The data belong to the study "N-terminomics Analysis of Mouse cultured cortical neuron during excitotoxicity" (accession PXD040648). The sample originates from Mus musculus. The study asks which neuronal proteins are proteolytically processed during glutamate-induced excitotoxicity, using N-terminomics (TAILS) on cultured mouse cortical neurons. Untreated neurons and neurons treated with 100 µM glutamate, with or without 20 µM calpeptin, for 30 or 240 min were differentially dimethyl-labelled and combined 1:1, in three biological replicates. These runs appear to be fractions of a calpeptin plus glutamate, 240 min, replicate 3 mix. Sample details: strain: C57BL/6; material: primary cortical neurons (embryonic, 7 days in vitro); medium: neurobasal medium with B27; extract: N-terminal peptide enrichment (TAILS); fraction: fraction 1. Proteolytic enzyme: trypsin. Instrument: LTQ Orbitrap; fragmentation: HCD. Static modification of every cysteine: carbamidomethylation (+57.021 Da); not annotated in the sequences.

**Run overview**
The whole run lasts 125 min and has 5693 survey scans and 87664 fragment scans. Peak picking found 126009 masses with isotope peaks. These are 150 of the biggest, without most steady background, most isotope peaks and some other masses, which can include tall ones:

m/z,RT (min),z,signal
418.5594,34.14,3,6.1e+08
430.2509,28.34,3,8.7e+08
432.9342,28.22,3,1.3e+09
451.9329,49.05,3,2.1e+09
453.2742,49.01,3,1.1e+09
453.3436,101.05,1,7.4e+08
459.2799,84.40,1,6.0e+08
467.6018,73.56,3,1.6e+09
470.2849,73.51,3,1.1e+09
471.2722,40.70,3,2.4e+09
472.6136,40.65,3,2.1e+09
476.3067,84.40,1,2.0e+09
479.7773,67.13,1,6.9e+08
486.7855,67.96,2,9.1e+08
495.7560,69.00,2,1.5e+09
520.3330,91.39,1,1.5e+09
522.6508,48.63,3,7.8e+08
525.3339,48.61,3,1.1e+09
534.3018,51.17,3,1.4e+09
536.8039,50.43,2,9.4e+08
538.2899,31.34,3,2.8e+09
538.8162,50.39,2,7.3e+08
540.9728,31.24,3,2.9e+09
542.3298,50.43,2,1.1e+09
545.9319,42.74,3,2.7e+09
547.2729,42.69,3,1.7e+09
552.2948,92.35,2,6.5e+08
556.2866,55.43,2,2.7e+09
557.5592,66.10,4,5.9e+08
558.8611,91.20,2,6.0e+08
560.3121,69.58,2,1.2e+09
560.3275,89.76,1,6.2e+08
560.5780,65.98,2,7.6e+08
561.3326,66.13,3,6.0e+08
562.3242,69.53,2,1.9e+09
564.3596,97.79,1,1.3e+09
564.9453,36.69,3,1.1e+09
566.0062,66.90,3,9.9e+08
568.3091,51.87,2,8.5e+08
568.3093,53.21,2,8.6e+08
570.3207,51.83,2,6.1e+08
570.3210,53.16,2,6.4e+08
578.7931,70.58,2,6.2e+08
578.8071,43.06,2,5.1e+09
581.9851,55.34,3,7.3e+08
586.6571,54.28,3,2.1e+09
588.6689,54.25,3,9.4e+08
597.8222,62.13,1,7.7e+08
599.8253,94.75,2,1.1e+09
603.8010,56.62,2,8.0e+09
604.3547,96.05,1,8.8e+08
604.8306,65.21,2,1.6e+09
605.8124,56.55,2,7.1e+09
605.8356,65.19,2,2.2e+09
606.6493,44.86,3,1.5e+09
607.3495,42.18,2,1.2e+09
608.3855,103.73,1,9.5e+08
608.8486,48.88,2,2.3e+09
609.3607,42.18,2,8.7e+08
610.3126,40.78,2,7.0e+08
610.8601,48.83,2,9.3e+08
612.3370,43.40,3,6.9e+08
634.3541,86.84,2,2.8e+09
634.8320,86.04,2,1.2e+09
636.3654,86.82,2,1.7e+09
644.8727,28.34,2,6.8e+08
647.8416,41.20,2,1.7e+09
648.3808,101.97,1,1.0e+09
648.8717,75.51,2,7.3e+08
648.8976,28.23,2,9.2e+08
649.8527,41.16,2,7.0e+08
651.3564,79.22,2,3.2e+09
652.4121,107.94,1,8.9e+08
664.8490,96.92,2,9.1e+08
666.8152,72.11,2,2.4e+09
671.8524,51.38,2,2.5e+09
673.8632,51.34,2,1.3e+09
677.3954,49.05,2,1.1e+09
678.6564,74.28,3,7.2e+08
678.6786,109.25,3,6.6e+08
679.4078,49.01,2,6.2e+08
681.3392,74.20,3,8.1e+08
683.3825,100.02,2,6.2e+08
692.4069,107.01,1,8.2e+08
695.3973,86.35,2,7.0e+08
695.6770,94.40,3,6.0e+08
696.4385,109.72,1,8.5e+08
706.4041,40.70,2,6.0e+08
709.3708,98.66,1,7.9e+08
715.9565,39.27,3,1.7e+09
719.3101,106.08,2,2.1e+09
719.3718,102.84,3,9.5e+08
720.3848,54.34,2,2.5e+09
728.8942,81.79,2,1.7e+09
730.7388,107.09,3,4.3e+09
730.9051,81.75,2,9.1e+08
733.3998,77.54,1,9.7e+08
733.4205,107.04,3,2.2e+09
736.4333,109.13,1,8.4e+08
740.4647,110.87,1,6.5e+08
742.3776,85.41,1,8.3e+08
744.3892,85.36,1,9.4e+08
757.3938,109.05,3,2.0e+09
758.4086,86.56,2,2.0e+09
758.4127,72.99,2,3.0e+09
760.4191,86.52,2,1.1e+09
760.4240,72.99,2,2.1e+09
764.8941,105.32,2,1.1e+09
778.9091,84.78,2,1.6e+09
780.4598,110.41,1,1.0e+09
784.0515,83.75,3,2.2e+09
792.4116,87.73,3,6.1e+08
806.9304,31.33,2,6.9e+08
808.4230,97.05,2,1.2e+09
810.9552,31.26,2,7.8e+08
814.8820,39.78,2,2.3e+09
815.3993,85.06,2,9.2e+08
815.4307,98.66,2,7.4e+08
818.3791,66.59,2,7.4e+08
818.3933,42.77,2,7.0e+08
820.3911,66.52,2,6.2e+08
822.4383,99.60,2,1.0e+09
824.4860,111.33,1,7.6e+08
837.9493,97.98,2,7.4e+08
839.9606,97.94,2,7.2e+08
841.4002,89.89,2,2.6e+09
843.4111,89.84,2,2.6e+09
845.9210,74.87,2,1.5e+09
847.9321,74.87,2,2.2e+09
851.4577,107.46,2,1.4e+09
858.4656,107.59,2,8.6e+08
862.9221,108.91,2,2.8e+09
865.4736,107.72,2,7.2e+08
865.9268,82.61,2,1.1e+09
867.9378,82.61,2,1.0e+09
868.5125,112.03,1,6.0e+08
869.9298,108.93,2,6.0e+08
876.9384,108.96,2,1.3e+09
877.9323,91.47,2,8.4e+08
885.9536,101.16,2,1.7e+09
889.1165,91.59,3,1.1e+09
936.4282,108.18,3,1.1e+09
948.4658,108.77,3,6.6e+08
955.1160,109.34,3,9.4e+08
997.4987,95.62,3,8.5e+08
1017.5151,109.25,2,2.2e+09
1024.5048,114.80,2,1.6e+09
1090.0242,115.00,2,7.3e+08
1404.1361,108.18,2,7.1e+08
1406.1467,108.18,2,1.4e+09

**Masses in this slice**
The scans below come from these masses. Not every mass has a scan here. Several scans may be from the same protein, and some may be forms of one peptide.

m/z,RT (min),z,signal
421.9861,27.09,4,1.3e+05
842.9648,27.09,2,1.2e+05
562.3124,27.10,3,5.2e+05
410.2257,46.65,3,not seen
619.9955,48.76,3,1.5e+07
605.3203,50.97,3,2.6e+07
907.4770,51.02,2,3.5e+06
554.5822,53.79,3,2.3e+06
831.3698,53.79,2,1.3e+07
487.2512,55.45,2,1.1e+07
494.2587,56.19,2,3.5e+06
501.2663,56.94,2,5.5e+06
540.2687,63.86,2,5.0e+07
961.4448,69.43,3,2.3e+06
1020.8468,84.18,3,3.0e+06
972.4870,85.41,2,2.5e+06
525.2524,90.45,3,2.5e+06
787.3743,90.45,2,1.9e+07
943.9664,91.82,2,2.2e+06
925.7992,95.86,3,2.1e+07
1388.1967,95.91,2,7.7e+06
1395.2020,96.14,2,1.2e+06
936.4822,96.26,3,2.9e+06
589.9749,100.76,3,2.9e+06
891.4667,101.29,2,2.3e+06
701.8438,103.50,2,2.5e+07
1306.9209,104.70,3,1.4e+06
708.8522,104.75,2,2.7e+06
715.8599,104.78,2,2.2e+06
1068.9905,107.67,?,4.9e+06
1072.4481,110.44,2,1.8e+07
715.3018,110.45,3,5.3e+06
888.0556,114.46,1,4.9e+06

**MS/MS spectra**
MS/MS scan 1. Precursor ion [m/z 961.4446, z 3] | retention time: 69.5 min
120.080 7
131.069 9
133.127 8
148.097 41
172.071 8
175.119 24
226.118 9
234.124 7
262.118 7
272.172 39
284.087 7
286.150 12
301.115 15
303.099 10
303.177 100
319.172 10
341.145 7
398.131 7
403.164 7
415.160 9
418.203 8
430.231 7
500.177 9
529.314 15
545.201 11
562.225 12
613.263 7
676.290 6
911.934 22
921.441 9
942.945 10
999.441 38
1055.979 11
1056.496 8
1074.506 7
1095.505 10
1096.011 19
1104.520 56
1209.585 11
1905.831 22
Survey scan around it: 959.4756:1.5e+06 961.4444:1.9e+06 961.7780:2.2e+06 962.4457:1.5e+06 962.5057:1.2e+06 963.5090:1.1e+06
Best match: NGENFIPPENETQGSLRPPEEEDQR
Certainty: high, 99%
Explained peaks: 120.080 is immonium F | 172.071 is b2 | 175.119 is y1 | 234.124 is internal NF-CO | 262.118 is internal NF | 284.087 is b3-NH3 | 286.150 is y2-NH3 | 301.115 is b3 | 303.177 is y2 | 341.145 is internal PEN | 398.131 is b4-NH3 | 403.164 is y6++ | 415.160 is b4 | 418.203 is y3 | 545.201 is b5-NH3 | 562.225 is b5 | 676.290 is y5 | 942.945 is y16++ | 999.441 is y8 | 1055.979 is y18++ | 1095.505 is b20-NH3++ | 1096.011 is y19-NH3++ | 1104.520 is y19++

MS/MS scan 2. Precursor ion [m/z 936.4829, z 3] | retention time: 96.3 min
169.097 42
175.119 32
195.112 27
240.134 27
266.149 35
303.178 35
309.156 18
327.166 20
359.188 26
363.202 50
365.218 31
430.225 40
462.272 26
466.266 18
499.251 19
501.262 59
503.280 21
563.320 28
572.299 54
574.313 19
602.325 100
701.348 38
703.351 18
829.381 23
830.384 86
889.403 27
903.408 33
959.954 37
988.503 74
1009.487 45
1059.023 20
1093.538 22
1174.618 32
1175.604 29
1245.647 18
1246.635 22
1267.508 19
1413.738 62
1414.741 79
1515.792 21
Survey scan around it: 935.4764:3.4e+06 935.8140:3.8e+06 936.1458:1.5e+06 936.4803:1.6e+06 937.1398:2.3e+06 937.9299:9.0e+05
Best match: [Dimethyl:2H(4)]-AQEAAAEEPPPAVTPAASVSALDLGEQR
Certainty: low, 40%
Explained peaks: 175.119 is y1 | 240.134 is internal PAA | 266.149 is internal PPA | 303.178 is y2 | 327.166 is internal PAAS | 363.202 is internal PPPA | 365.218 is internal PPAV | 462.272 is internal PPPAV | 466.266 is internal PPAVT | 503.280 is b5 | 563.320 is internal PPPAVT | 574.313 is b6 | 602.325 is y5 | 703.351 is b7 | 988.503 is y9 | 1009.487 is b10-NH3 | 1174.618 is y11 | 1245.647 is y12 | 1413.738 is y14 | 1414.741 is y14 13C

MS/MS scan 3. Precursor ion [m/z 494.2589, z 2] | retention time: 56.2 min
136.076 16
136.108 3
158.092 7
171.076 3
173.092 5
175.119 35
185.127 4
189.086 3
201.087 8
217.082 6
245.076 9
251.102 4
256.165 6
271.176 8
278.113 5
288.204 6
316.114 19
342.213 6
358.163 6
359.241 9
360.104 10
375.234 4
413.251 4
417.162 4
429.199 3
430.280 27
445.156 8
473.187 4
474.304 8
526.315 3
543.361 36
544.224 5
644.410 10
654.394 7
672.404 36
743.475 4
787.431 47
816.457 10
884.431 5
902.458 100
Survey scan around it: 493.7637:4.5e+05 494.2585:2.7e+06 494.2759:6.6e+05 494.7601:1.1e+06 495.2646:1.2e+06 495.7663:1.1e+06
Best match: no confident match

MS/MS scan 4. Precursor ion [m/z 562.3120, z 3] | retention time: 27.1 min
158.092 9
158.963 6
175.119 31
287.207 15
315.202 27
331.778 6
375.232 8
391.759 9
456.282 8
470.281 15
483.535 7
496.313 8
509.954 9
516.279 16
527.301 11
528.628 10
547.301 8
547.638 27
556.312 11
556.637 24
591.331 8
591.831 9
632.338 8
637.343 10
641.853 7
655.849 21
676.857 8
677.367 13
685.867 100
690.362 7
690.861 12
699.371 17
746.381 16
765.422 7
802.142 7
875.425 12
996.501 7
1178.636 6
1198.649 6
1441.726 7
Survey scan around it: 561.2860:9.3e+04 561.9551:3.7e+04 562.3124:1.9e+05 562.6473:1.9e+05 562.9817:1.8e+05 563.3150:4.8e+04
Best match: TGK[Dimethyl]PLEK[Dimethyl]ENQESLR
Certainty: fairly high, 85%
Explained peaks: 158.092 is y1-NH3 | 175.119 is y1 | 287.207 is a3 | 315.202 is b3 | 375.232 is y3 | 470.281 is b8++ | 496.313 is internal K[Dimethyl]PLE | 516.279 is y8++ | 527.301 is b9++ | 528.628 is y13+++ | 556.312 is parent-H2O+++ | 556.637 is parent-NH3+++ | 591.331 is b10++ | 591.831 is b10++ 13C | 632.338 is y5 | 637.343 is y10++ | 655.849 is b11++ | 676.857 is y11-H2O++ | 685.867 is y11++ | 690.362 is b12-H2O++ | 690.861 is b12-NH3++ | 699.371 is b12++ | 746.381 is y6 | 875.425 is y7

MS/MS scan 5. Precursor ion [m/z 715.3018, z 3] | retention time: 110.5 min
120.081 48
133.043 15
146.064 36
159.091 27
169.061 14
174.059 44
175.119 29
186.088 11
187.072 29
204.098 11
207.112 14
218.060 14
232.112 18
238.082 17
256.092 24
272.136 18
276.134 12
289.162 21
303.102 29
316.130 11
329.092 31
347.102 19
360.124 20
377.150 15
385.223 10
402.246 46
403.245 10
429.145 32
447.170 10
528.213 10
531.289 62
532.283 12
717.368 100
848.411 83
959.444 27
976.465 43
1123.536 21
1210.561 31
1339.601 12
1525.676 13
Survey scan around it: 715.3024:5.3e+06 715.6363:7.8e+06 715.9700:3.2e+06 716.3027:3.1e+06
Best match: [Acetyl]-MEGCVGEESFQMWELNR
Certainty: high, 99%
Explained peaks: 120.081 is immonium F | 133.043 is immonium C(cam) | 146.064 is a1 | 159.091 is immonium W | 169.061 is internal EG-H2O | 174.059 is b1 | 175.119 is y1 | 187.072 is internal EG | 218.060 is internal GC | 272.136 is y2-NH3 | 276.134 is internal FQ | 289.162 is y2 | 303.102 is b2 | 316.130 is internal WE | 329.092 is internal EGC-H2O | 347.102 is internal EGC | 360.124 is b3 | 385.223 is y3-NH3 | 402.246 is y3 | 447.170 is internal MWE | 531.289 is y4 | 717.368 is y5 | 848.411 is y6 | 959.444 is y7-NH3 | 976.465 is y7 | 1123.536 is y8 | 1210.561 is y9 | 1339.601 is y10 | 1525.676 is y12

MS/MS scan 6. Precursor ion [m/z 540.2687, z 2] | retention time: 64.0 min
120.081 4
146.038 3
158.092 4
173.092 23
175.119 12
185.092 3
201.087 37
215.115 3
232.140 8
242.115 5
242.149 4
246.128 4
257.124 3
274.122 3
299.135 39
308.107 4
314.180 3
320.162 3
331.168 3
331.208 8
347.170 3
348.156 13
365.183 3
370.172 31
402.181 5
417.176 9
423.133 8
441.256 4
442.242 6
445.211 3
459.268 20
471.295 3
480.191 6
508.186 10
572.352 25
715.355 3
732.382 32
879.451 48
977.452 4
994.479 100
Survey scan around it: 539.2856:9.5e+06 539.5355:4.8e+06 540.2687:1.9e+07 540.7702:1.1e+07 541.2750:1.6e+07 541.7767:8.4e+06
Best match: [Dimethyl]-GDFCIQVGR
Certainty: fairly high, 90%
Explained peaks: 120.081 is immonium F | 158.092 is y1-NH3 | 173.092 is a2 | 175.119 is y1 | 201.087 is b2 | 215.115 is y2-NH3 | 232.140 is y2 | 242.149 is internal IQ | 246.128 is internal CI-CO | 274.122 is internal CI | 308.107 is internal FC | 314.180 is y3-NH3 | 320.162 is a3 | 331.208 is y3 | 348.156 is b3 | 402.181 is internal CIQ | 423.133 is internal DFC | 441.256 is y4-H2O | 442.242 is y4-NH3 | 459.268 is y4 | 480.191 is a4 | 508.186 is b4 | 572.352 is y5 | 715.355 is y6-NH3 | 732.382 is y6 | 879.451 is y7 | 977.452 is y8-NH3 | 994.479 is y8

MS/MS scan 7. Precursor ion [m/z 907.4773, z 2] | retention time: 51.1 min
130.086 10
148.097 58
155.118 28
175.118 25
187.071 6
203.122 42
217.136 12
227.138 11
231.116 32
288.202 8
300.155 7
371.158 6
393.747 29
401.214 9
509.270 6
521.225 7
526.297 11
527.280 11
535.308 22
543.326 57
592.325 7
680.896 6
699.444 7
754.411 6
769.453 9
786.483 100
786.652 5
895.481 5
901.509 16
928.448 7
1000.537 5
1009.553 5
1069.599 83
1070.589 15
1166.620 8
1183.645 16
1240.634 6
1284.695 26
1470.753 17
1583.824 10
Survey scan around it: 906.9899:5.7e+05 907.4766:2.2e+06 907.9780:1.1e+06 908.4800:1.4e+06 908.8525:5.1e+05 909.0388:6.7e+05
Best match: VMLGETNPADSK[Dimethyl]PGTIR
Certainty: fairly high, 90%
Explained peaks: 175.118 is y1 | 187.071 is internal GE | 203.122 is a2 | 231.116 is b2 | 288.202 is y2 | 300.155 is internal LGE | 371.158 is internal PADS | 526.297 is y5-NH3 | 527.280 is internal PADSK[Dimethyl] | 535.308 is y10++ | 543.326 is y5 | 592.325 is y11++ | 699.444 is y6 | 769.453 is y7-NH3 | 786.483 is y7 | 901.509 is y8 | 1069.599 is y10 | 1166.620 is y11-NH3 | 1183.645 is y11 | 1284.695 is y12 | 1470.753 is y14 | 1583.824 is y15

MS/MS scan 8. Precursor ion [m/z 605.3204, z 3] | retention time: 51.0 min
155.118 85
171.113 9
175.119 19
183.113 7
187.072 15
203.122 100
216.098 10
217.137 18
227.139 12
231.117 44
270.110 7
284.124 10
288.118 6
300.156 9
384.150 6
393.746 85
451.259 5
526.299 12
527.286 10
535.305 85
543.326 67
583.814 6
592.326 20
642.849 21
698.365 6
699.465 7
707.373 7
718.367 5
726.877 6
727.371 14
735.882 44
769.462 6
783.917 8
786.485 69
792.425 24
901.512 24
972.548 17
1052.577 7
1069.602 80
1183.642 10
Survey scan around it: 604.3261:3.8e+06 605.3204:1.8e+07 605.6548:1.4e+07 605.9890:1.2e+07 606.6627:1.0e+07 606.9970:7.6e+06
Same neutral mass as scan 7, at another charge and at about the same time. Shared peaks include that scan's y1, y5, y7, y8, y10, y10++, y11 and y11++.
Best match: VMLGETNPADSK[Dimethyl]PGTIR
Certainty: fairly high, 90%
Explained peaks: 171.113 is internal LG | 175.119 is y1 | 187.072 is internal GE | 203.122 is a2 | 216.098 is internal TN | 231.117 is b2 | 270.110 is internal GET-H2O | 284.124 is internal PAD | 288.118 is internal GET | 300.156 is internal LGE | 393.746 is y7++ | 451.259 is y8++ | 526.299 is y5-NH3 | 527.286 is internal PADSK[Dimethyl] | 535.305 is y10++ | 543.326 is y5 | 583.814 is y11-NH3++ | 592.326 is y11++ | 642.849 is y12++ | 698.365 is y13-H2O++ | 707.373 is y13++ | 726.877 is y14-H2O++ | 727.371 is y14-NH3++ | 735.882 is y14++ | 769.462 is y7-NH3 | 783.917 is y15-NH3++ | 786.485 is y7 | 792.425 is y15++ | 901.512 is y8 | 972.548 is y9 | 1052.577 is y10-NH3 | 1069.602 is y10 | 1183.642 is y11

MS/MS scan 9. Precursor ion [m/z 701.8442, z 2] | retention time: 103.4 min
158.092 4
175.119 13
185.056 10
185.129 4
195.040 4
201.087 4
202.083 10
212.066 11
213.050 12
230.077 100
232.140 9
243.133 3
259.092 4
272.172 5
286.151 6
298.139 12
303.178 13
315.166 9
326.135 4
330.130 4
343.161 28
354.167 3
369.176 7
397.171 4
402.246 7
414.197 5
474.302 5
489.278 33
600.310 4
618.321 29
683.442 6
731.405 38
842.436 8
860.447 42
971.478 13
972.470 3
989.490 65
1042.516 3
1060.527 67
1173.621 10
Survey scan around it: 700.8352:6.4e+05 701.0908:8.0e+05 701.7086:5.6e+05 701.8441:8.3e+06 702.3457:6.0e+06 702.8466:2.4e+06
Best match: DNLAEELESVAGR
Certainty: high, 99%
Explained peaks: 158.092 is y1-NH3 | 175.119 is y1 | 185.129 is internal LA | 201.087 is internal AE | 202.083 is a2 | 212.066 is b2-H2O | 213.050 is b2-NH3 | 230.077 is b2 | 232.140 is y2 | 243.133 is internal EL | 259.092 is internal EE | 286.151 is y3-NH3 | 303.178 is y3 | 315.166 is a3 | 326.135 is b3-NH3 | 330.130 is internal AEE | 343.161 is b3 | 397.171 is b4-NH3 | 402.246 is y4 | 414.197 is b4 | 489.278 is y5 | 600.310 is y6-H2O | 618.321 is y6 | 731.405 is y7 | 842.436 is y8-H2O | 860.447 is y8 | 971.478 is y9-H2O | 972.470 is y9-NH3 | 989.490 is y9 | 1042.516 is y10-H2O | 1060.527 is y10 | 1173.621 is y11

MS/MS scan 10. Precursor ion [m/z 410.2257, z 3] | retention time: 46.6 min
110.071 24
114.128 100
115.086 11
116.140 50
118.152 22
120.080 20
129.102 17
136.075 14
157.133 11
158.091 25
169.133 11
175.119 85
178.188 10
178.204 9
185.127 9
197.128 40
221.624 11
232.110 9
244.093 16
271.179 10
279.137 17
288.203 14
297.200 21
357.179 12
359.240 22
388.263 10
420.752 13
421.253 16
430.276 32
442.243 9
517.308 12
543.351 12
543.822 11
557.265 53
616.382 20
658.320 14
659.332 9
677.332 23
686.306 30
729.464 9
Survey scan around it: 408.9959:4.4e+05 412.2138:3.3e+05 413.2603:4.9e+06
Best match: [Dimethyl]-ARADDELAALR
Certainty: fairly high, 90%
Explained peaks: 120.080 is b2-NH3++ | 158.091 is y1-NH3 | 175.119 is y1 | 221.624 is b4++ | 271.179 is y2-NH3 | 279.137 is b5++ | 288.203 is y2 | 359.240 is y3 | 430.276 is y4 | 442.243 is b4 | 543.351 is y5 | 557.265 is b5 | 686.306 is b6

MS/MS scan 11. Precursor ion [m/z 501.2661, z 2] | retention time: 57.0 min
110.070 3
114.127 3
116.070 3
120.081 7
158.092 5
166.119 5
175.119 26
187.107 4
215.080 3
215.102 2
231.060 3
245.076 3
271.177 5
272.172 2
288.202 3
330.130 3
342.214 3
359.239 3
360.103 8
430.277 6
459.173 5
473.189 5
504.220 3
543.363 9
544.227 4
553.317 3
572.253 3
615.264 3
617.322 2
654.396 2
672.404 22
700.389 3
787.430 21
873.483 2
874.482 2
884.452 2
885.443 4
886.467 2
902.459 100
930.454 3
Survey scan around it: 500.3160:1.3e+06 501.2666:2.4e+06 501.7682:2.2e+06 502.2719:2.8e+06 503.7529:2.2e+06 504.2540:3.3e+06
Relative to scan 10, this peptide measures about 227.14 Da lighter. Recurring here: scan 10's y1, y2, y3, y4 and y5. Moved by the same mass: that scan's b4 to 215.102 (b2 here), b5 to 330.130 (b3 here), b6 to 459.173 (b4 here).
Best match: [Dimethyl]-ADDELAALR
Certainty: fairly high, 90%
Explained peaks: 158.092 is y1-NH3 | 175.119 is y1 | 187.107 is a2 | 215.102 is b2 | 231.060 is internal DD | 245.076 is internal DE | 271.177 is y2-NH3 | 288.202 is y2 | 330.130 is b3 | 342.214 is y3-NH3 | 359.239 is y3 | 360.103 is internal DDE | 430.277 is y4 | 459.173 is b4 | 473.189 is internal DDEL | 543.363 is y5 | 572.253 is b5 | 654.396 is y6-H2O | 672.404 is y6 | 787.430 is y7 | 884.452 is y8-H2O | 902.459 is y8

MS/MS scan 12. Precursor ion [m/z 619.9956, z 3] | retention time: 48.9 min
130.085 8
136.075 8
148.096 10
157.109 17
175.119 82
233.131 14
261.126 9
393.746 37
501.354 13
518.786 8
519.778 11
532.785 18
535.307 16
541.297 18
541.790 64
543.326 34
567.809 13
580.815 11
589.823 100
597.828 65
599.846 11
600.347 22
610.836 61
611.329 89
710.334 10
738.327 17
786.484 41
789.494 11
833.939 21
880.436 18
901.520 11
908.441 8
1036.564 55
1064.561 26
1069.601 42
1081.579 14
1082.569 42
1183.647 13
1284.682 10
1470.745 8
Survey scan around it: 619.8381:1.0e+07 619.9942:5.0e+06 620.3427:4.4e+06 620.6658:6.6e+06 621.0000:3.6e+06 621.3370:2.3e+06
Compared with scan 7, the neutral mass is about 44.02 Da heavier. Recurring here: that scan's y5, y7, y8, y10, y10++, y11, y12 and y14.
Best match: [Dimethyl]-VM[Oxidation]LGETNPADSK[Dimethyl]PGTIR
Certainty: fairly high, 90%
Explained peaks: 157.109 is y1-H2O | 175.119 is y1 | 393.746 is y7++ | 535.307 is y10++ | 543.326 is y5 | 786.484 is y7 | 901.520 is y8 | 1069.601 is y10 | 1183.647 is y11 | 1284.682 is y12 | 1470.745 is y14

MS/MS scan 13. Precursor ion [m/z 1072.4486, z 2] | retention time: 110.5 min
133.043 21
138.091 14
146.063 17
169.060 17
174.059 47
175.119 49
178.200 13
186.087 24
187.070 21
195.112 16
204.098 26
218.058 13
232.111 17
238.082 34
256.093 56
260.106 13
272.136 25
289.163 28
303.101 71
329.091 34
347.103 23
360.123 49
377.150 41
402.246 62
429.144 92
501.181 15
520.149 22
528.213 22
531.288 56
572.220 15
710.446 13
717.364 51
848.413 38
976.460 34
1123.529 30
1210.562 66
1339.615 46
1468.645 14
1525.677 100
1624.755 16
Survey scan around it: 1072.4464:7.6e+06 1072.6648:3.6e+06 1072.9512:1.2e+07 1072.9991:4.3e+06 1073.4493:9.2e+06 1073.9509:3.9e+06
The same neutral mass as scan 5, at another charge and at about the same time. Recurring here: scan 5's y4, y5, y6, y7, y8, y9, y10 and y12.
Best match: [Acetyl]-MEGCVGEESFQMWELNR
Certainty: high, 99%
Explained peaks: 133.043 is immonium C(cam) | 146.063 is a1 | 169.060 is internal EG-H2O | 174.059 is b1 | 175.119 is y1 | 187.070 is internal EG | 218.058 is internal GC | 232.111 is internal CV-CO | 260.106 is internal CV | 272.136 is y2-NH3 | 289.163 is y2 | 303.101 is b2 | 329.091 is internal EGC-H2O | 347.103 is internal EGC | 360.123 is b3 | 402.246 is y3 | 520.149 is b4 | 531.288 is y4 | 717.364 is y5 | 848.413 is y6 | 976.460 is y7 | 1123.529 is y8 | 1210.562 is y9 | 1339.615 is y10 | 1468.645 is y11 | 1525.677 is y12 | 1624.755 is y13

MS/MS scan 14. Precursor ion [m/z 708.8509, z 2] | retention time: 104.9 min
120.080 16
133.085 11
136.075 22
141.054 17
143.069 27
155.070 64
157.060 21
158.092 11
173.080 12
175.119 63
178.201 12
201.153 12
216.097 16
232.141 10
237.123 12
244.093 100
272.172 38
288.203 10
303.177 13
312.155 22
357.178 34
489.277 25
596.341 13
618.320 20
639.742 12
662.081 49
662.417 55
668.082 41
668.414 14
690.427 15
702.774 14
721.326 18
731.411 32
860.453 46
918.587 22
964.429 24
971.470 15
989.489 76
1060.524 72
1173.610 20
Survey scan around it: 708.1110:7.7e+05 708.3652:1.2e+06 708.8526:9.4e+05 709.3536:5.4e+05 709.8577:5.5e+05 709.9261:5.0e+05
Best match: no confident match

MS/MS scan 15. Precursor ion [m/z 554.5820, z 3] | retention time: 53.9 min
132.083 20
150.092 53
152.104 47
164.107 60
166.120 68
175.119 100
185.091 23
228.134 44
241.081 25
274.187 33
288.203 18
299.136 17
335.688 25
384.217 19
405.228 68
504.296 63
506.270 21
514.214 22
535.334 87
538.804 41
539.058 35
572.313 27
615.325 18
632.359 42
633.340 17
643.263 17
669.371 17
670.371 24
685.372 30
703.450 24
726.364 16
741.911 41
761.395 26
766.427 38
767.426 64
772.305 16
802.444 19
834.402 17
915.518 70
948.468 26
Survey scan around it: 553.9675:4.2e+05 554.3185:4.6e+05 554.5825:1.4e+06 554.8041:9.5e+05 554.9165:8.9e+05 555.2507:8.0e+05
Best match: SPEAEEEEEQVMVR
Certainty: high, 99%
Explained peaks: 175.119 is y1 | 185.091 is b2 | 274.187 is y2 | 405.228 is y3 | 504.296 is y4 | 514.214 is b5 | 615.325 is y5-NH3 | 632.359 is y5 | 643.263 is b6 | 761.395 is y6 | 772.305 is b7

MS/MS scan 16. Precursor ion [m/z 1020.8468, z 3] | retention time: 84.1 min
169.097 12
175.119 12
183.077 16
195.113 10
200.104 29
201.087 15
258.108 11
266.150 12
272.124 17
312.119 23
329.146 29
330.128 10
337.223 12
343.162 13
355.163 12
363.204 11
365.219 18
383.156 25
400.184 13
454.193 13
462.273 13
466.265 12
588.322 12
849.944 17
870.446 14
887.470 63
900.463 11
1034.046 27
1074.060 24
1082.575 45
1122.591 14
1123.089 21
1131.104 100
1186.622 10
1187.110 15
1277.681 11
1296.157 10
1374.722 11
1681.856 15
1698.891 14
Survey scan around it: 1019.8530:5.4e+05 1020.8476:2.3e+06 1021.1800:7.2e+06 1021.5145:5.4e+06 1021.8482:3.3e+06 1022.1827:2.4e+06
Best match: AQEAAAEEPPPAVTPAASVSALDLGEQRER
Certainty: fairly high, 90%
Explained peaks: 169.097 is internal PA | 175.119 is y1 | 183.077 is b2-NH3 | 195.113 is internal PP | 200.104 is b2 | 201.087 is internal EA | 258.108 is internal QE | 266.150 is internal PPA | 272.124 is internal EAA | 312.119 is b3-NH3 | 329.146 is b3 | 330.128 is internal AEE | 343.162 is internal EAAA | 363.204 is internal PPPA | 365.219 is internal PPAV | 383.156 is b4-NH3 | 400.184 is b4 | 454.193 is b5-NH3 | 462.273 is internal PPPAV | 466.265 is internal PPAVT | 588.322 is y4 | 849.944 is y16++ | 870.446 is y7-NH3 | 887.470 is y7 | 900.463 is y17++ | 1034.046 is y20++ | 1074.060 is y21-NH3++ | 1082.575 is y21++ | 1122.591 is y22-NH3++ | 1123.089 is y22-NH3++ 13C | 1131.104 is y22++ | 1186.622 is y10 | 1187.110 is y23-NH3++ | 1681.856 is y16-NH3 | 1698.891 is y16

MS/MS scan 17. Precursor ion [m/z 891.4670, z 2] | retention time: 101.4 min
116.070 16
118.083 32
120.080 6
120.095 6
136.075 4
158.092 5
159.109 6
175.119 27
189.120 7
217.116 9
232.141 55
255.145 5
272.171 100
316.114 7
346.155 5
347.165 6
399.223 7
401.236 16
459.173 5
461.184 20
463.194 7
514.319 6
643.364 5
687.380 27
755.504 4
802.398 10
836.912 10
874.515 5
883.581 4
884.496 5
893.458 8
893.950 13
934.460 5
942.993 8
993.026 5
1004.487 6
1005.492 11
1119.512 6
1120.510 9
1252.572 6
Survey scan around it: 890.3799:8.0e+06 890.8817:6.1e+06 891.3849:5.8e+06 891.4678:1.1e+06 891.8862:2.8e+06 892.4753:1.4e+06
Best match: [Dimethyl]-AGLELEQEVVGLEDPR
Certainty: low, 40%
Explained peaks: 158.092 is y1-NH3 | 175.119 is y1 | 255.145 is y2-NH3 | 272.171 is y2 | 399.223 is b4 | 884.496 is y8

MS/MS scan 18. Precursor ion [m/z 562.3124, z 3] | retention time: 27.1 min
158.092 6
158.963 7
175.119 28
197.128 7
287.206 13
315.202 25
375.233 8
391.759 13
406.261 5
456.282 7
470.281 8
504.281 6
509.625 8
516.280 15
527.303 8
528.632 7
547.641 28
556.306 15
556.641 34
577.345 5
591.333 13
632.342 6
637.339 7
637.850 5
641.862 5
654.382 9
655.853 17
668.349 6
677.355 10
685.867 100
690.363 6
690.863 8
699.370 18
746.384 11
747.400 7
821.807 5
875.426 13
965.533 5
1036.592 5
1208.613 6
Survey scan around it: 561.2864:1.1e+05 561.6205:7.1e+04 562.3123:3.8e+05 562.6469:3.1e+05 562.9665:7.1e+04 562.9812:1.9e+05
Same precursor as scan 4 and at about the same time. Shared peaks include scan 4's y3, y5, y6, y7, y8++, y10++, y11++ and y13+++.
Best match: TGK[Dimethyl]PLEK[Dimethyl]ENQESLR
Certainty: fairly high, 85%
Explained peaks: 158.092 is y1-NH3 | 175.119 is y1 | 287.206 is a3 | 315.202 is b3 | 375.233 is y3 | 470.281 is b8++ | 504.281 is y4 | 509.625 is y12+++ | 516.280 is y8++ | 527.303 is b9++ | 528.632 is y13+++ | 556.306 is parent-H2O+++ | 556.641 is parent-NH3+++ | 591.333 is b10++ | 632.342 is y5 | 637.339 is y10++ | 654.382 is b6 | 655.853 is b11++ | 677.355 is y11-NH3++ | 685.867 is y11++ | 690.363 is b12-H2O++ | 690.863 is b12-NH3++ | 699.370 is b12++ | 746.384 is y6 | 747.400 is b13-NH3++ | 875.426 is y7

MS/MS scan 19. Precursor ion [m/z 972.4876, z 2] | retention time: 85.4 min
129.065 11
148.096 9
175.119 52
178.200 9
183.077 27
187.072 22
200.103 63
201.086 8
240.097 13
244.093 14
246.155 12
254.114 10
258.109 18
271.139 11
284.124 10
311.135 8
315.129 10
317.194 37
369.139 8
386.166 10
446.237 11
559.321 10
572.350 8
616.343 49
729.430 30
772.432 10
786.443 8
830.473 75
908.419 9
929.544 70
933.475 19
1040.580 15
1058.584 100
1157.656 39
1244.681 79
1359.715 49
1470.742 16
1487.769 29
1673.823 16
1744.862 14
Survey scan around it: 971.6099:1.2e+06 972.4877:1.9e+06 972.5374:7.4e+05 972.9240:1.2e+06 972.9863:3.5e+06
Best match: AQAGEQDSVEVTLGLEAAR
Certainty: high, 99%
Explained peaks: 129.065 is internal AG | 175.119 is y1 | 183.077 is b2-NH3 | 187.072 is internal GE | 200.103 is b2 | 201.086 is internal EA | 240.097 is internal EQ-H2O | 244.093 is internal QD | 246.155 is y2 | 254.114 is b3-NH3 | 258.109 is internal EQ | 271.139 is b3 | 311.135 is b4-NH3 | 315.129 is internal GEQ | 317.194 is y3 | 386.166 is internal QAGE | 446.237 is y4 | 559.321 is y5 | 616.343 is y6 | 729.430 is y7 | 830.473 is y8 | 929.544 is y9 | 1040.580 is y10-H2O | 1058.584 is y10 | 1157.656 is y11 | 1244.681 is y12 | 1359.715 is y13 | 1470.742 is y14-NH3 | 1487.769 is y14 | 1673.823 is y16 | 1744.862 is y17

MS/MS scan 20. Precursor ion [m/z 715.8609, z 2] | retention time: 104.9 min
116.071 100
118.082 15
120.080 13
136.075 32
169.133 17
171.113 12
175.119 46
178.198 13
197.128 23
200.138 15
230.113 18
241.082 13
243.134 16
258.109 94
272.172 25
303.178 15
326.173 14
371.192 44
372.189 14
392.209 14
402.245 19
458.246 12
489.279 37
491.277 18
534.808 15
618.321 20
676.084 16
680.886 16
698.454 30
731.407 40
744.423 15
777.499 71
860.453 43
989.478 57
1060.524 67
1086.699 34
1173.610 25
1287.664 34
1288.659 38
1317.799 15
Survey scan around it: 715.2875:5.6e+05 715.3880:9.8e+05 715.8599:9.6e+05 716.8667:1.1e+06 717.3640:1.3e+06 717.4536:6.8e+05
Relative to scan 9, this peptide measures about 28.03 Da heavier. Recurring here: scan 9's y4, y5, y6, y7, y8, y9, y10 and y11. Shifted by that mass: scan 9's b2 to 258.109, b3 to 371.192.
Best match: [Dimethyl]-DNLAEELESVAGR
Certainty: fairly high, 90%
Explained peaks: 116.071 is a1 | 171.113 is internal VA | 175.119 is y1 | 230.113 is a2 | 241.082 is b2-NH3 | 243.134 is internal EL | 258.109 is b2 | 303.178 is y3 | 371.192 is b3 | 402.245 is y4 | 489.279 is y5 | 618.321 is y6 | 731.407 is y7 | 860.453 is y8 | 989.478 is y9 | 1060.524 is y10 | 1173.610 is y11 | 1287.664 is y12 | 1288.659 is y12 13C

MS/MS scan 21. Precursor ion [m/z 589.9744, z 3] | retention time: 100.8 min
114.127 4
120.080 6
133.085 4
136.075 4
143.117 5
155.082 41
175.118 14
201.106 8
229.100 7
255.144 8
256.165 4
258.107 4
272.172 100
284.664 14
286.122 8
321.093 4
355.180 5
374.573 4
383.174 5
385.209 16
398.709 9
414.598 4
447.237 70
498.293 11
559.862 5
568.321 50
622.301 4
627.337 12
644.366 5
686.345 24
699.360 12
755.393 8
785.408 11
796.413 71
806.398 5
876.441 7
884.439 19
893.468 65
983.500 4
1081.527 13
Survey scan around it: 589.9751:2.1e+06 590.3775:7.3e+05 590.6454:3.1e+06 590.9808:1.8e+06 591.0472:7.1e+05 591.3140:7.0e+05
Best match: AGLE[Methyl]LEQEVVGLEDPR
Certainty: low, 50%
Explained peaks: 175.118 is y1 | 255.144 is y2-NH3 | 256.165 is internal VVG | 272.172 is y2 | 385.209 is b4 | 498.293 is b5 | 627.337 is b6 | 686.345 is y6 | 755.393 is b7 | 785.408 is y7 | 884.439 is b8 | 983.500 is b9

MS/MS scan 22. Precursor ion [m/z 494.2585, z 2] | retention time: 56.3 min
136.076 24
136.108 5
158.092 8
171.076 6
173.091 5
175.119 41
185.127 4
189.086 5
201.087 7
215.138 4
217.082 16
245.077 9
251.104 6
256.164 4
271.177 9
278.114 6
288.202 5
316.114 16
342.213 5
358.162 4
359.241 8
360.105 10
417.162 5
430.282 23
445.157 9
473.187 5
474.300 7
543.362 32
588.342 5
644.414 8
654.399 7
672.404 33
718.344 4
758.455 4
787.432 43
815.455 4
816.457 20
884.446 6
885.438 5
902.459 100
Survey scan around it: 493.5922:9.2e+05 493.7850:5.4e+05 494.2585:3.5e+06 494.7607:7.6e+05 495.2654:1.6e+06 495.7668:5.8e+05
Best match: unknown

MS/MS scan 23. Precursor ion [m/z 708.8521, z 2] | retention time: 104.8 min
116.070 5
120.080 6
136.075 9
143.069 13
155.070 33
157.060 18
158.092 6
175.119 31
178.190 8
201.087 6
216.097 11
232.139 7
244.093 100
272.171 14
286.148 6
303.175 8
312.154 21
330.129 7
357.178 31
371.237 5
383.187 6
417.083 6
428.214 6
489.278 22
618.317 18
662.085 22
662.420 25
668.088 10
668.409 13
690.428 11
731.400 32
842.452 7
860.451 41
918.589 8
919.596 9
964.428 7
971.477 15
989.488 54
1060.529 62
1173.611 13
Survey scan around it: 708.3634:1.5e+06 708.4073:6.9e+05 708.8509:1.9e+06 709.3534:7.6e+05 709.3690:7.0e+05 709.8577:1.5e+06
Best match: unidentified

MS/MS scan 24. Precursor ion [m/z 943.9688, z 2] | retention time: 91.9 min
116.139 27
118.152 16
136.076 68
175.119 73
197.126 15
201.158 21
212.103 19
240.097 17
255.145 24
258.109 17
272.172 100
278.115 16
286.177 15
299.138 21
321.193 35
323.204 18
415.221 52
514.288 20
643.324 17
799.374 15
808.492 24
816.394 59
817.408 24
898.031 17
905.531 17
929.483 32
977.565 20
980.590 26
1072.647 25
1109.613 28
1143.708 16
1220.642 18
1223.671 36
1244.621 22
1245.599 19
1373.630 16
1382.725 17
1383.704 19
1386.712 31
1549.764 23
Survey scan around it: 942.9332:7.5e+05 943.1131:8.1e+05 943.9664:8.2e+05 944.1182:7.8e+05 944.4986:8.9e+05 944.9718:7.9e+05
Best match: [Dimethyl]-SLGEVEWELPGSGSQQR
Certainty: low, 40%
Explained peaks: 175.119 is y1 | 201.158 is a2 | 286.177 is b3 | 299.138 is internal PGSG | 415.221 is b4 | 514.288 is b5 | 643.324 is b6 | 799.374 is y8-NH3 | 816.394 is y8 | 929.483 is y9 | 1244.621 is y11 | 1373.630 is y12

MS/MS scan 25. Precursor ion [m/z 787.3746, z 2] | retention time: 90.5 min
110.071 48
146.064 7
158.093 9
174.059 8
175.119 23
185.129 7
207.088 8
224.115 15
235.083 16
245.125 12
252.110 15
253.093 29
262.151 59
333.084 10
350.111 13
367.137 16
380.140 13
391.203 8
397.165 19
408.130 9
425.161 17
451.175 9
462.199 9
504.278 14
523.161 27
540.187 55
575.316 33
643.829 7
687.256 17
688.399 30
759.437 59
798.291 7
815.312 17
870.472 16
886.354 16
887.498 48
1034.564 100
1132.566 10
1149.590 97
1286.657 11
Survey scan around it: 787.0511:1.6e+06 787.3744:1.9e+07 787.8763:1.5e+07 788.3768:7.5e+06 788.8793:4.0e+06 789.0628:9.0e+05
Best match: [Acetyl]-MNHDFQALALESR
Certainty: high, 99%
Explained peaks: 110.071 is immonium H | 146.064 is a1 | 158.093 is y1-NH3 | 174.059 is b1 | 175.119 is y1 | 185.129 is internal AL | 224.115 is internal NH-CO | 245.125 is y2-NH3 | 252.110 is internal NH | 253.093 is internal HD | 262.151 is y2 | 367.137 is internal NHD | 397.165 is a3 | 408.130 is b3-NH3 | 425.161 is b3 | 462.199 is internal DFQA | 504.278 is y4 | 523.161 is b4-NH3 | 540.187 is b4 | 575.316 is y5 | 643.829 is y11++ | 687.256 is b5 | 688.399 is y6 | 759.437 is y7 | 798.291 is b6-NH3 | 815.312 is b6 | 870.472 is y8-NH3 | 886.354 is b7 | 887.498 is y8 | 1034.564 is y9 | 1132.566 is y10-NH3 | 1149.590 is y10 | 1286.657 is y11

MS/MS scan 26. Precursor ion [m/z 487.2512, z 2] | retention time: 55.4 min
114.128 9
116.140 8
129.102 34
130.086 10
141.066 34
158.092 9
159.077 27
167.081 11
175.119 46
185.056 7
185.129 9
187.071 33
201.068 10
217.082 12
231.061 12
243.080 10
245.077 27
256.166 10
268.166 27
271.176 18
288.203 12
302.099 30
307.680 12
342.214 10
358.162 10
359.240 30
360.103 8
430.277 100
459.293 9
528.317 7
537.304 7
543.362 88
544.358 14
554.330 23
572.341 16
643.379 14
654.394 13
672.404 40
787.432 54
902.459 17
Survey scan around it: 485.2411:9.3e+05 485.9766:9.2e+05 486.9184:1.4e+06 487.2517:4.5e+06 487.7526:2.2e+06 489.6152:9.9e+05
Relative to scan 11, this peptide measures about 28.03 Da lighter. Recurring here: scan 11's y1, y2, y3, y4, y5, y6, y7 and y8. Shifted by that mass: scan 11's b2 to 187.071, b3 to 302.099.
Best match: ADDELAALR
Certainty: high, 99%
Explained peaks: 158.092 is y1-NH3 | 159.077 is a2 | 175.119 is y1 | 185.129 is internal LA | 187.071 is b2 | 217.082 is internal DE-CO | 231.061 is internal DD | 245.077 is internal DE | 256.166 is internal LAA | 271.176 is y2-NH3 | 288.203 is y2 | 302.099 is b3 | 342.214 is y3-NH3 | 358.162 is internal DEL | 359.240 is y3 | 360.103 is internal DDE | 430.277 is y4 | 543.362 is y5 | 654.394 is y6-H2O | 672.404 is y6 | 787.432 is y7 | 902.459 is y8

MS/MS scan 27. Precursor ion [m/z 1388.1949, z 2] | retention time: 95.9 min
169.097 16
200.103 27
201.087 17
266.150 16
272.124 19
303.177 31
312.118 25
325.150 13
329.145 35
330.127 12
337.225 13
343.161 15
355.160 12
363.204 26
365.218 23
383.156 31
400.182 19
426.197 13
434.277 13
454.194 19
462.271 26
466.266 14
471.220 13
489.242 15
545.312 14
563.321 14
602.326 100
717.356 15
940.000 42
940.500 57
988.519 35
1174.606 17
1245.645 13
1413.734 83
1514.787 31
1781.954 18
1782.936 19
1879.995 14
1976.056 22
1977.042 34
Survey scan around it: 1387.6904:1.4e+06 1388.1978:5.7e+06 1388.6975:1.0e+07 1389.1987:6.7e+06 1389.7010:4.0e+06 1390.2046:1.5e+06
Compared with scan 16, this peptide measures about 285.14 Da lighter. The peaks in common include scan 16's b2, b3 and b4. Shifted by that mass, divided by the ion's charge: that scan's y4 to 303.177 (y2 here), y7 to 602.326 (y5 here), y16 to 1413.734 (y14 here), y21++ to 940.000 (y19++ here).
Best match: AQEAAAEEPPPAVTPAASVSALDLGEQR
Certainty: high, 99%
Explained peaks: 169.097 is internal PA | 200.103 is b2 | 201.087 is internal EA | 266.150 is internal PPA | 272.124 is internal EAA | 303.177 is y2 | 312.118 is b3-NH3 | 329.145 is b3 | 330.127 is internal AEE | 343.161 is internal EAAA | 363.204 is internal PPPA | 365.218 is internal PPAV | 383.156 is b4-NH3 | 400.182 is b4 | 454.194 is b5-NH3 | 462.271 is internal PPPAV | 466.266 is internal PPAVT | 471.220 is b5 | 489.242 is y4 | 563.321 is internal PPPAVT | 602.326 is y5 | 717.356 is y6 | 940.000 is y19++ | 940.500 is y19++ 13C | 1174.606 is y11 | 1245.645 is y12 | 1413.734 is y14 | 1514.787 is y15 | 1781.954 is y18 | 1976.056 is y20

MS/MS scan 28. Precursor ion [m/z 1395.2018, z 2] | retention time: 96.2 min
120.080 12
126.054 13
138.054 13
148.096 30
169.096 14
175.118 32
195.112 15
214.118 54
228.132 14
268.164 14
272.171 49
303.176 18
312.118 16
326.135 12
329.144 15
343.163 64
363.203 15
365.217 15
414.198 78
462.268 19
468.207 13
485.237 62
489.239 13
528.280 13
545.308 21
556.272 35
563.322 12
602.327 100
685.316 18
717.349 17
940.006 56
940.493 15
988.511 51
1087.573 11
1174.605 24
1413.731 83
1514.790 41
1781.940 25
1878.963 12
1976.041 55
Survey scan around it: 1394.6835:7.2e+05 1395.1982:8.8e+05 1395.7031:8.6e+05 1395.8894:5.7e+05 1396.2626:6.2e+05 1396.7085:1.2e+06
Best match: AQE[Methyl]AAAEEPPPAVTPAASVSALDLGEQR
Certainty: low, 45%
Explained peaks: 169.096 is internal PA | 175.118 is y1 | 195.112 is internal PP | 214.118 is internal AAA | 268.164 is internal PAV | 303.176 is y2 | 326.135 is b3-NH3 | 343.163 is b3 | 363.203 is internal PPPA | 365.217 is internal PPAV | 414.198 is b4 | 462.268 is internal PPPAV | 468.207 is b5-NH3 | 485.237 is b5 | 489.239 is y4 | 528.280 is a6 | 556.272 is b6 | 563.322 is internal PPPAVT | 602.327 is y5 | 685.316 is b7 | 717.349 is y6 | 940.006 is y19++ | 988.511 is y9 | 1087.573 is y10 | 1174.605 is y11 | 1413.731 is y14 | 1514.790 is y15 | 1781.940 is y18 | 1878.963 is y19 | 1976.041 is y20

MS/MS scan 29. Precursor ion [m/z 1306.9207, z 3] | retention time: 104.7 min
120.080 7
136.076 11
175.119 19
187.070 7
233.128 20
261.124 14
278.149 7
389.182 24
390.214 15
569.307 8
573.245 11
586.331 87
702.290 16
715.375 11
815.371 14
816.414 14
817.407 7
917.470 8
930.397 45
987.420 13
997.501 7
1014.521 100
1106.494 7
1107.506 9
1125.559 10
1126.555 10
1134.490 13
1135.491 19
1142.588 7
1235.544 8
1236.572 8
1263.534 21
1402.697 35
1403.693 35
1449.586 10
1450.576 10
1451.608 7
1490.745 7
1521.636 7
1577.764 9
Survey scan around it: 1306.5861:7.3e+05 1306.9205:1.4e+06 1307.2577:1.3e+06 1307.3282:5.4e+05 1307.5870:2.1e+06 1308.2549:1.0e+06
Best match: [Carbamyl]-MRGGEELDGFEGEASSTSMISGASSPYQPTTEPVSQR
Certainty: very low, 30%
Explained peaks: 120.080 is immonium F | 136.076 is immonium Y | 175.119 is y1 | 187.070 is internal GE | 233.128 is internal PY-CO | 261.124 is internal PY | 389.182 is internal PYQ | 390.214 is y3 | 569.307 is y5-NH3 | 586.331 is y5 | 715.375 is y6 | 816.414 is y7 | 917.470 is y8 | 997.501 is y9-NH3 | 1014.521 is y9 | 1125.559 is y10-NH3 | 1126.555 is y10-NH3 13C | 1135.491 is b10 | 1142.588 is y10 | 1402.697 is y12 | 1403.693 is y12 13C | 1450.576 is b13 | 1521.636 is b14

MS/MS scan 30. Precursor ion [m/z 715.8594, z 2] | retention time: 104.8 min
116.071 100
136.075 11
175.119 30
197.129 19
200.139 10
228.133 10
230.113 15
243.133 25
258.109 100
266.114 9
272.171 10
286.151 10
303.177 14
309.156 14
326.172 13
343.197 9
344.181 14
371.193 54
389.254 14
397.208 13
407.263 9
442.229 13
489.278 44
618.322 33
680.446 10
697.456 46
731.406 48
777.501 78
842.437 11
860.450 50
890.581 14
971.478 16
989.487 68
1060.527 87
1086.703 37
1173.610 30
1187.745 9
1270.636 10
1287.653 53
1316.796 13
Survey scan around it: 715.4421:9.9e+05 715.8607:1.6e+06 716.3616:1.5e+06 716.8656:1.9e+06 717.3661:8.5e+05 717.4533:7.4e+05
Same precursor as scan 20 and at about the same time. The peaks in common include that scan's y5, y6, y7, y8, y9, y10, y11 and y12.
Best match: [Dimethyl]-DNLAEELESVAGR
Certainty: fairly high, 90%
Explained peaks: 116.071 is a1 | 175.119 is y1 | 200.139 is internal NL-CO | 228.133 is internal NL | 230.113 is a2 | 243.133 is internal EL | 258.109 is b2 | 286.151 is y3-NH3 | 303.177 is y3 | 343.197 is a3 | 371.193 is b3 | 442.229 is b4 | 489.278 is y5 | 618.322 is y6 | 731.406 is y7 | 842.437 is y8-H2O | 860.450 is y8 | 971.478 is y9-H2O | 989.487 is y9 | 1060.527 is y10 | 1173.610 is y11 | 1270.636 is y12-NH3 | 1287.653 is y12

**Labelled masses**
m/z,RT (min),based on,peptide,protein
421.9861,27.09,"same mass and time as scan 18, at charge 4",TGK[Dimethyl]PLEK[Dimethyl]ENQESLR,Nes
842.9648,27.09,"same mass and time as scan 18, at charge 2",TGK[Dimethyl]PLEK[Dimethyl]ENQESLR,Nes
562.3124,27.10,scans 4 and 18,TGK[Dimethyl]PLEK[Dimethyl]ENQESLR,Nes
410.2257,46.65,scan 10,[Dimethyl]-ARADDELAALR,Nes
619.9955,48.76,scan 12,[Dimethyl]-VM[Oxidation]LGETNPADSK[Dimethyl]PGTIR,Nme1 (or a close relative)
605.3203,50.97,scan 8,VMLGETNPADSK[Dimethyl]PGTIR,Nme1 (or a close relative)
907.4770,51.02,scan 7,VMLGETNPADSK[Dimethyl]PGTIR,Nme1 (or a close relative)
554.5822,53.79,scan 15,SPEAEEEEEQVMVR,Nes
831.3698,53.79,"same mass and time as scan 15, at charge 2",SPEAEEEEEQVMVR,Nes
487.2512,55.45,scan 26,ADDELAALR,Nes
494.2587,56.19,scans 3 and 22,no label,-
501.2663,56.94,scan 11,[Dimethyl]-ADDELAALR,Nes
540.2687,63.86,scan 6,[Dimethyl]-GDFCIQVGR,Nme1 (or a close relative)
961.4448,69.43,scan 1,NGENFIPPENETQGSLRPPEEEDQR,Nes
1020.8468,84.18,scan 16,AQEAAAEEPPPAVTPAASVSALDLGEQRER,Cenpv
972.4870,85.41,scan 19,AQAGEQDSVEVTLGLEAAR,Nes
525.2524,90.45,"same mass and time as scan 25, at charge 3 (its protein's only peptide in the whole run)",[Acetyl]-MNHDFQALALESR,Pum2 (rests on one peptide)
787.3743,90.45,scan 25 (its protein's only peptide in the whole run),[Acetyl]-MNHDFQALALESR,Pum2 (rests on one peptide)
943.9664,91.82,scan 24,[Dimethyl]-SLGEVEWELPGSGSQQR (only a guess),"Nes, if the peptide is right"
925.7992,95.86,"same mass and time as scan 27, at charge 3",AQEAAAEEPPPAVTPAASVSALDLGEQR,Cenpv
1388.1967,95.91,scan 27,AQEAAAEEPPPAVTPAASVSALDLGEQR,Cenpv
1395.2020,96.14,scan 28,AQE[Methyl]AAAEEPPPAVTPAASVSALDLGEQR (only a guess),"Cenpv, if the peptide is right"
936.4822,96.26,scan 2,[Dimethyl:2H(4)]-AQEAAAEEPPPAVTPAASVSALDLGEQR (only a guess),"Cenpv, if the peptide is right"
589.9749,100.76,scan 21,AGLE[Methyl]LEQEVVGLEDPR (only a guess),"Nes, if the peptide is right"
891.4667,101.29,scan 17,[Dimethyl]-AGLELEQEVVGLEDPR (only a guess),"Nes, if the peptide is right"
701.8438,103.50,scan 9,DNLAEELESVAGR,Nes
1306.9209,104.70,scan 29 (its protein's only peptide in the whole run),[Carbamyl]-MRGGEELDGFEGEASSTSMISGASSPYQPTTEPVSQR (only a guess),"Cmtm4, if the peptide is right (rests on one peptide)"
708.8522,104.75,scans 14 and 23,no label,-
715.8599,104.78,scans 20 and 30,[Dimethyl]-DNLAEELESVAGR,Nes
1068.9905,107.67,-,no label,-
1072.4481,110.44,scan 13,[Acetyl]-MEGCVGEESFQMWELNR,Nes
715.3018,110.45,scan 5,[Acetyl]-MEGCVGEESFQMWELNR,Nes
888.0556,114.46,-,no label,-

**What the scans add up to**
- Scans 1, 4, 5, 9, 10, 11, 13, 15, 18, 19, 20, 26 and 30: 8 peptides of Nestin (Nes, Q6P5H2). These scans cover residues 1-17, 54-64, 82-94, 827-840, 924-948, 963-976 and 1335-1353 of its 1864 residues. Scans 17, 21 and 24 may belong here too.
- Scans 6, 7, 8 and 12: 2 peptides of Nucleoside diphosphate kinase A (Nme1, P15532). These scans cover residues 89-114 of its 152 residues. Each could also come from a close relative.
- Scans 16 and 27: 2 peptides of Centromere protein V (Cenpv, Q9CXS4). These scans cover residues 65-94 of its 252 residues. Scans 2 and 28 may belong here too.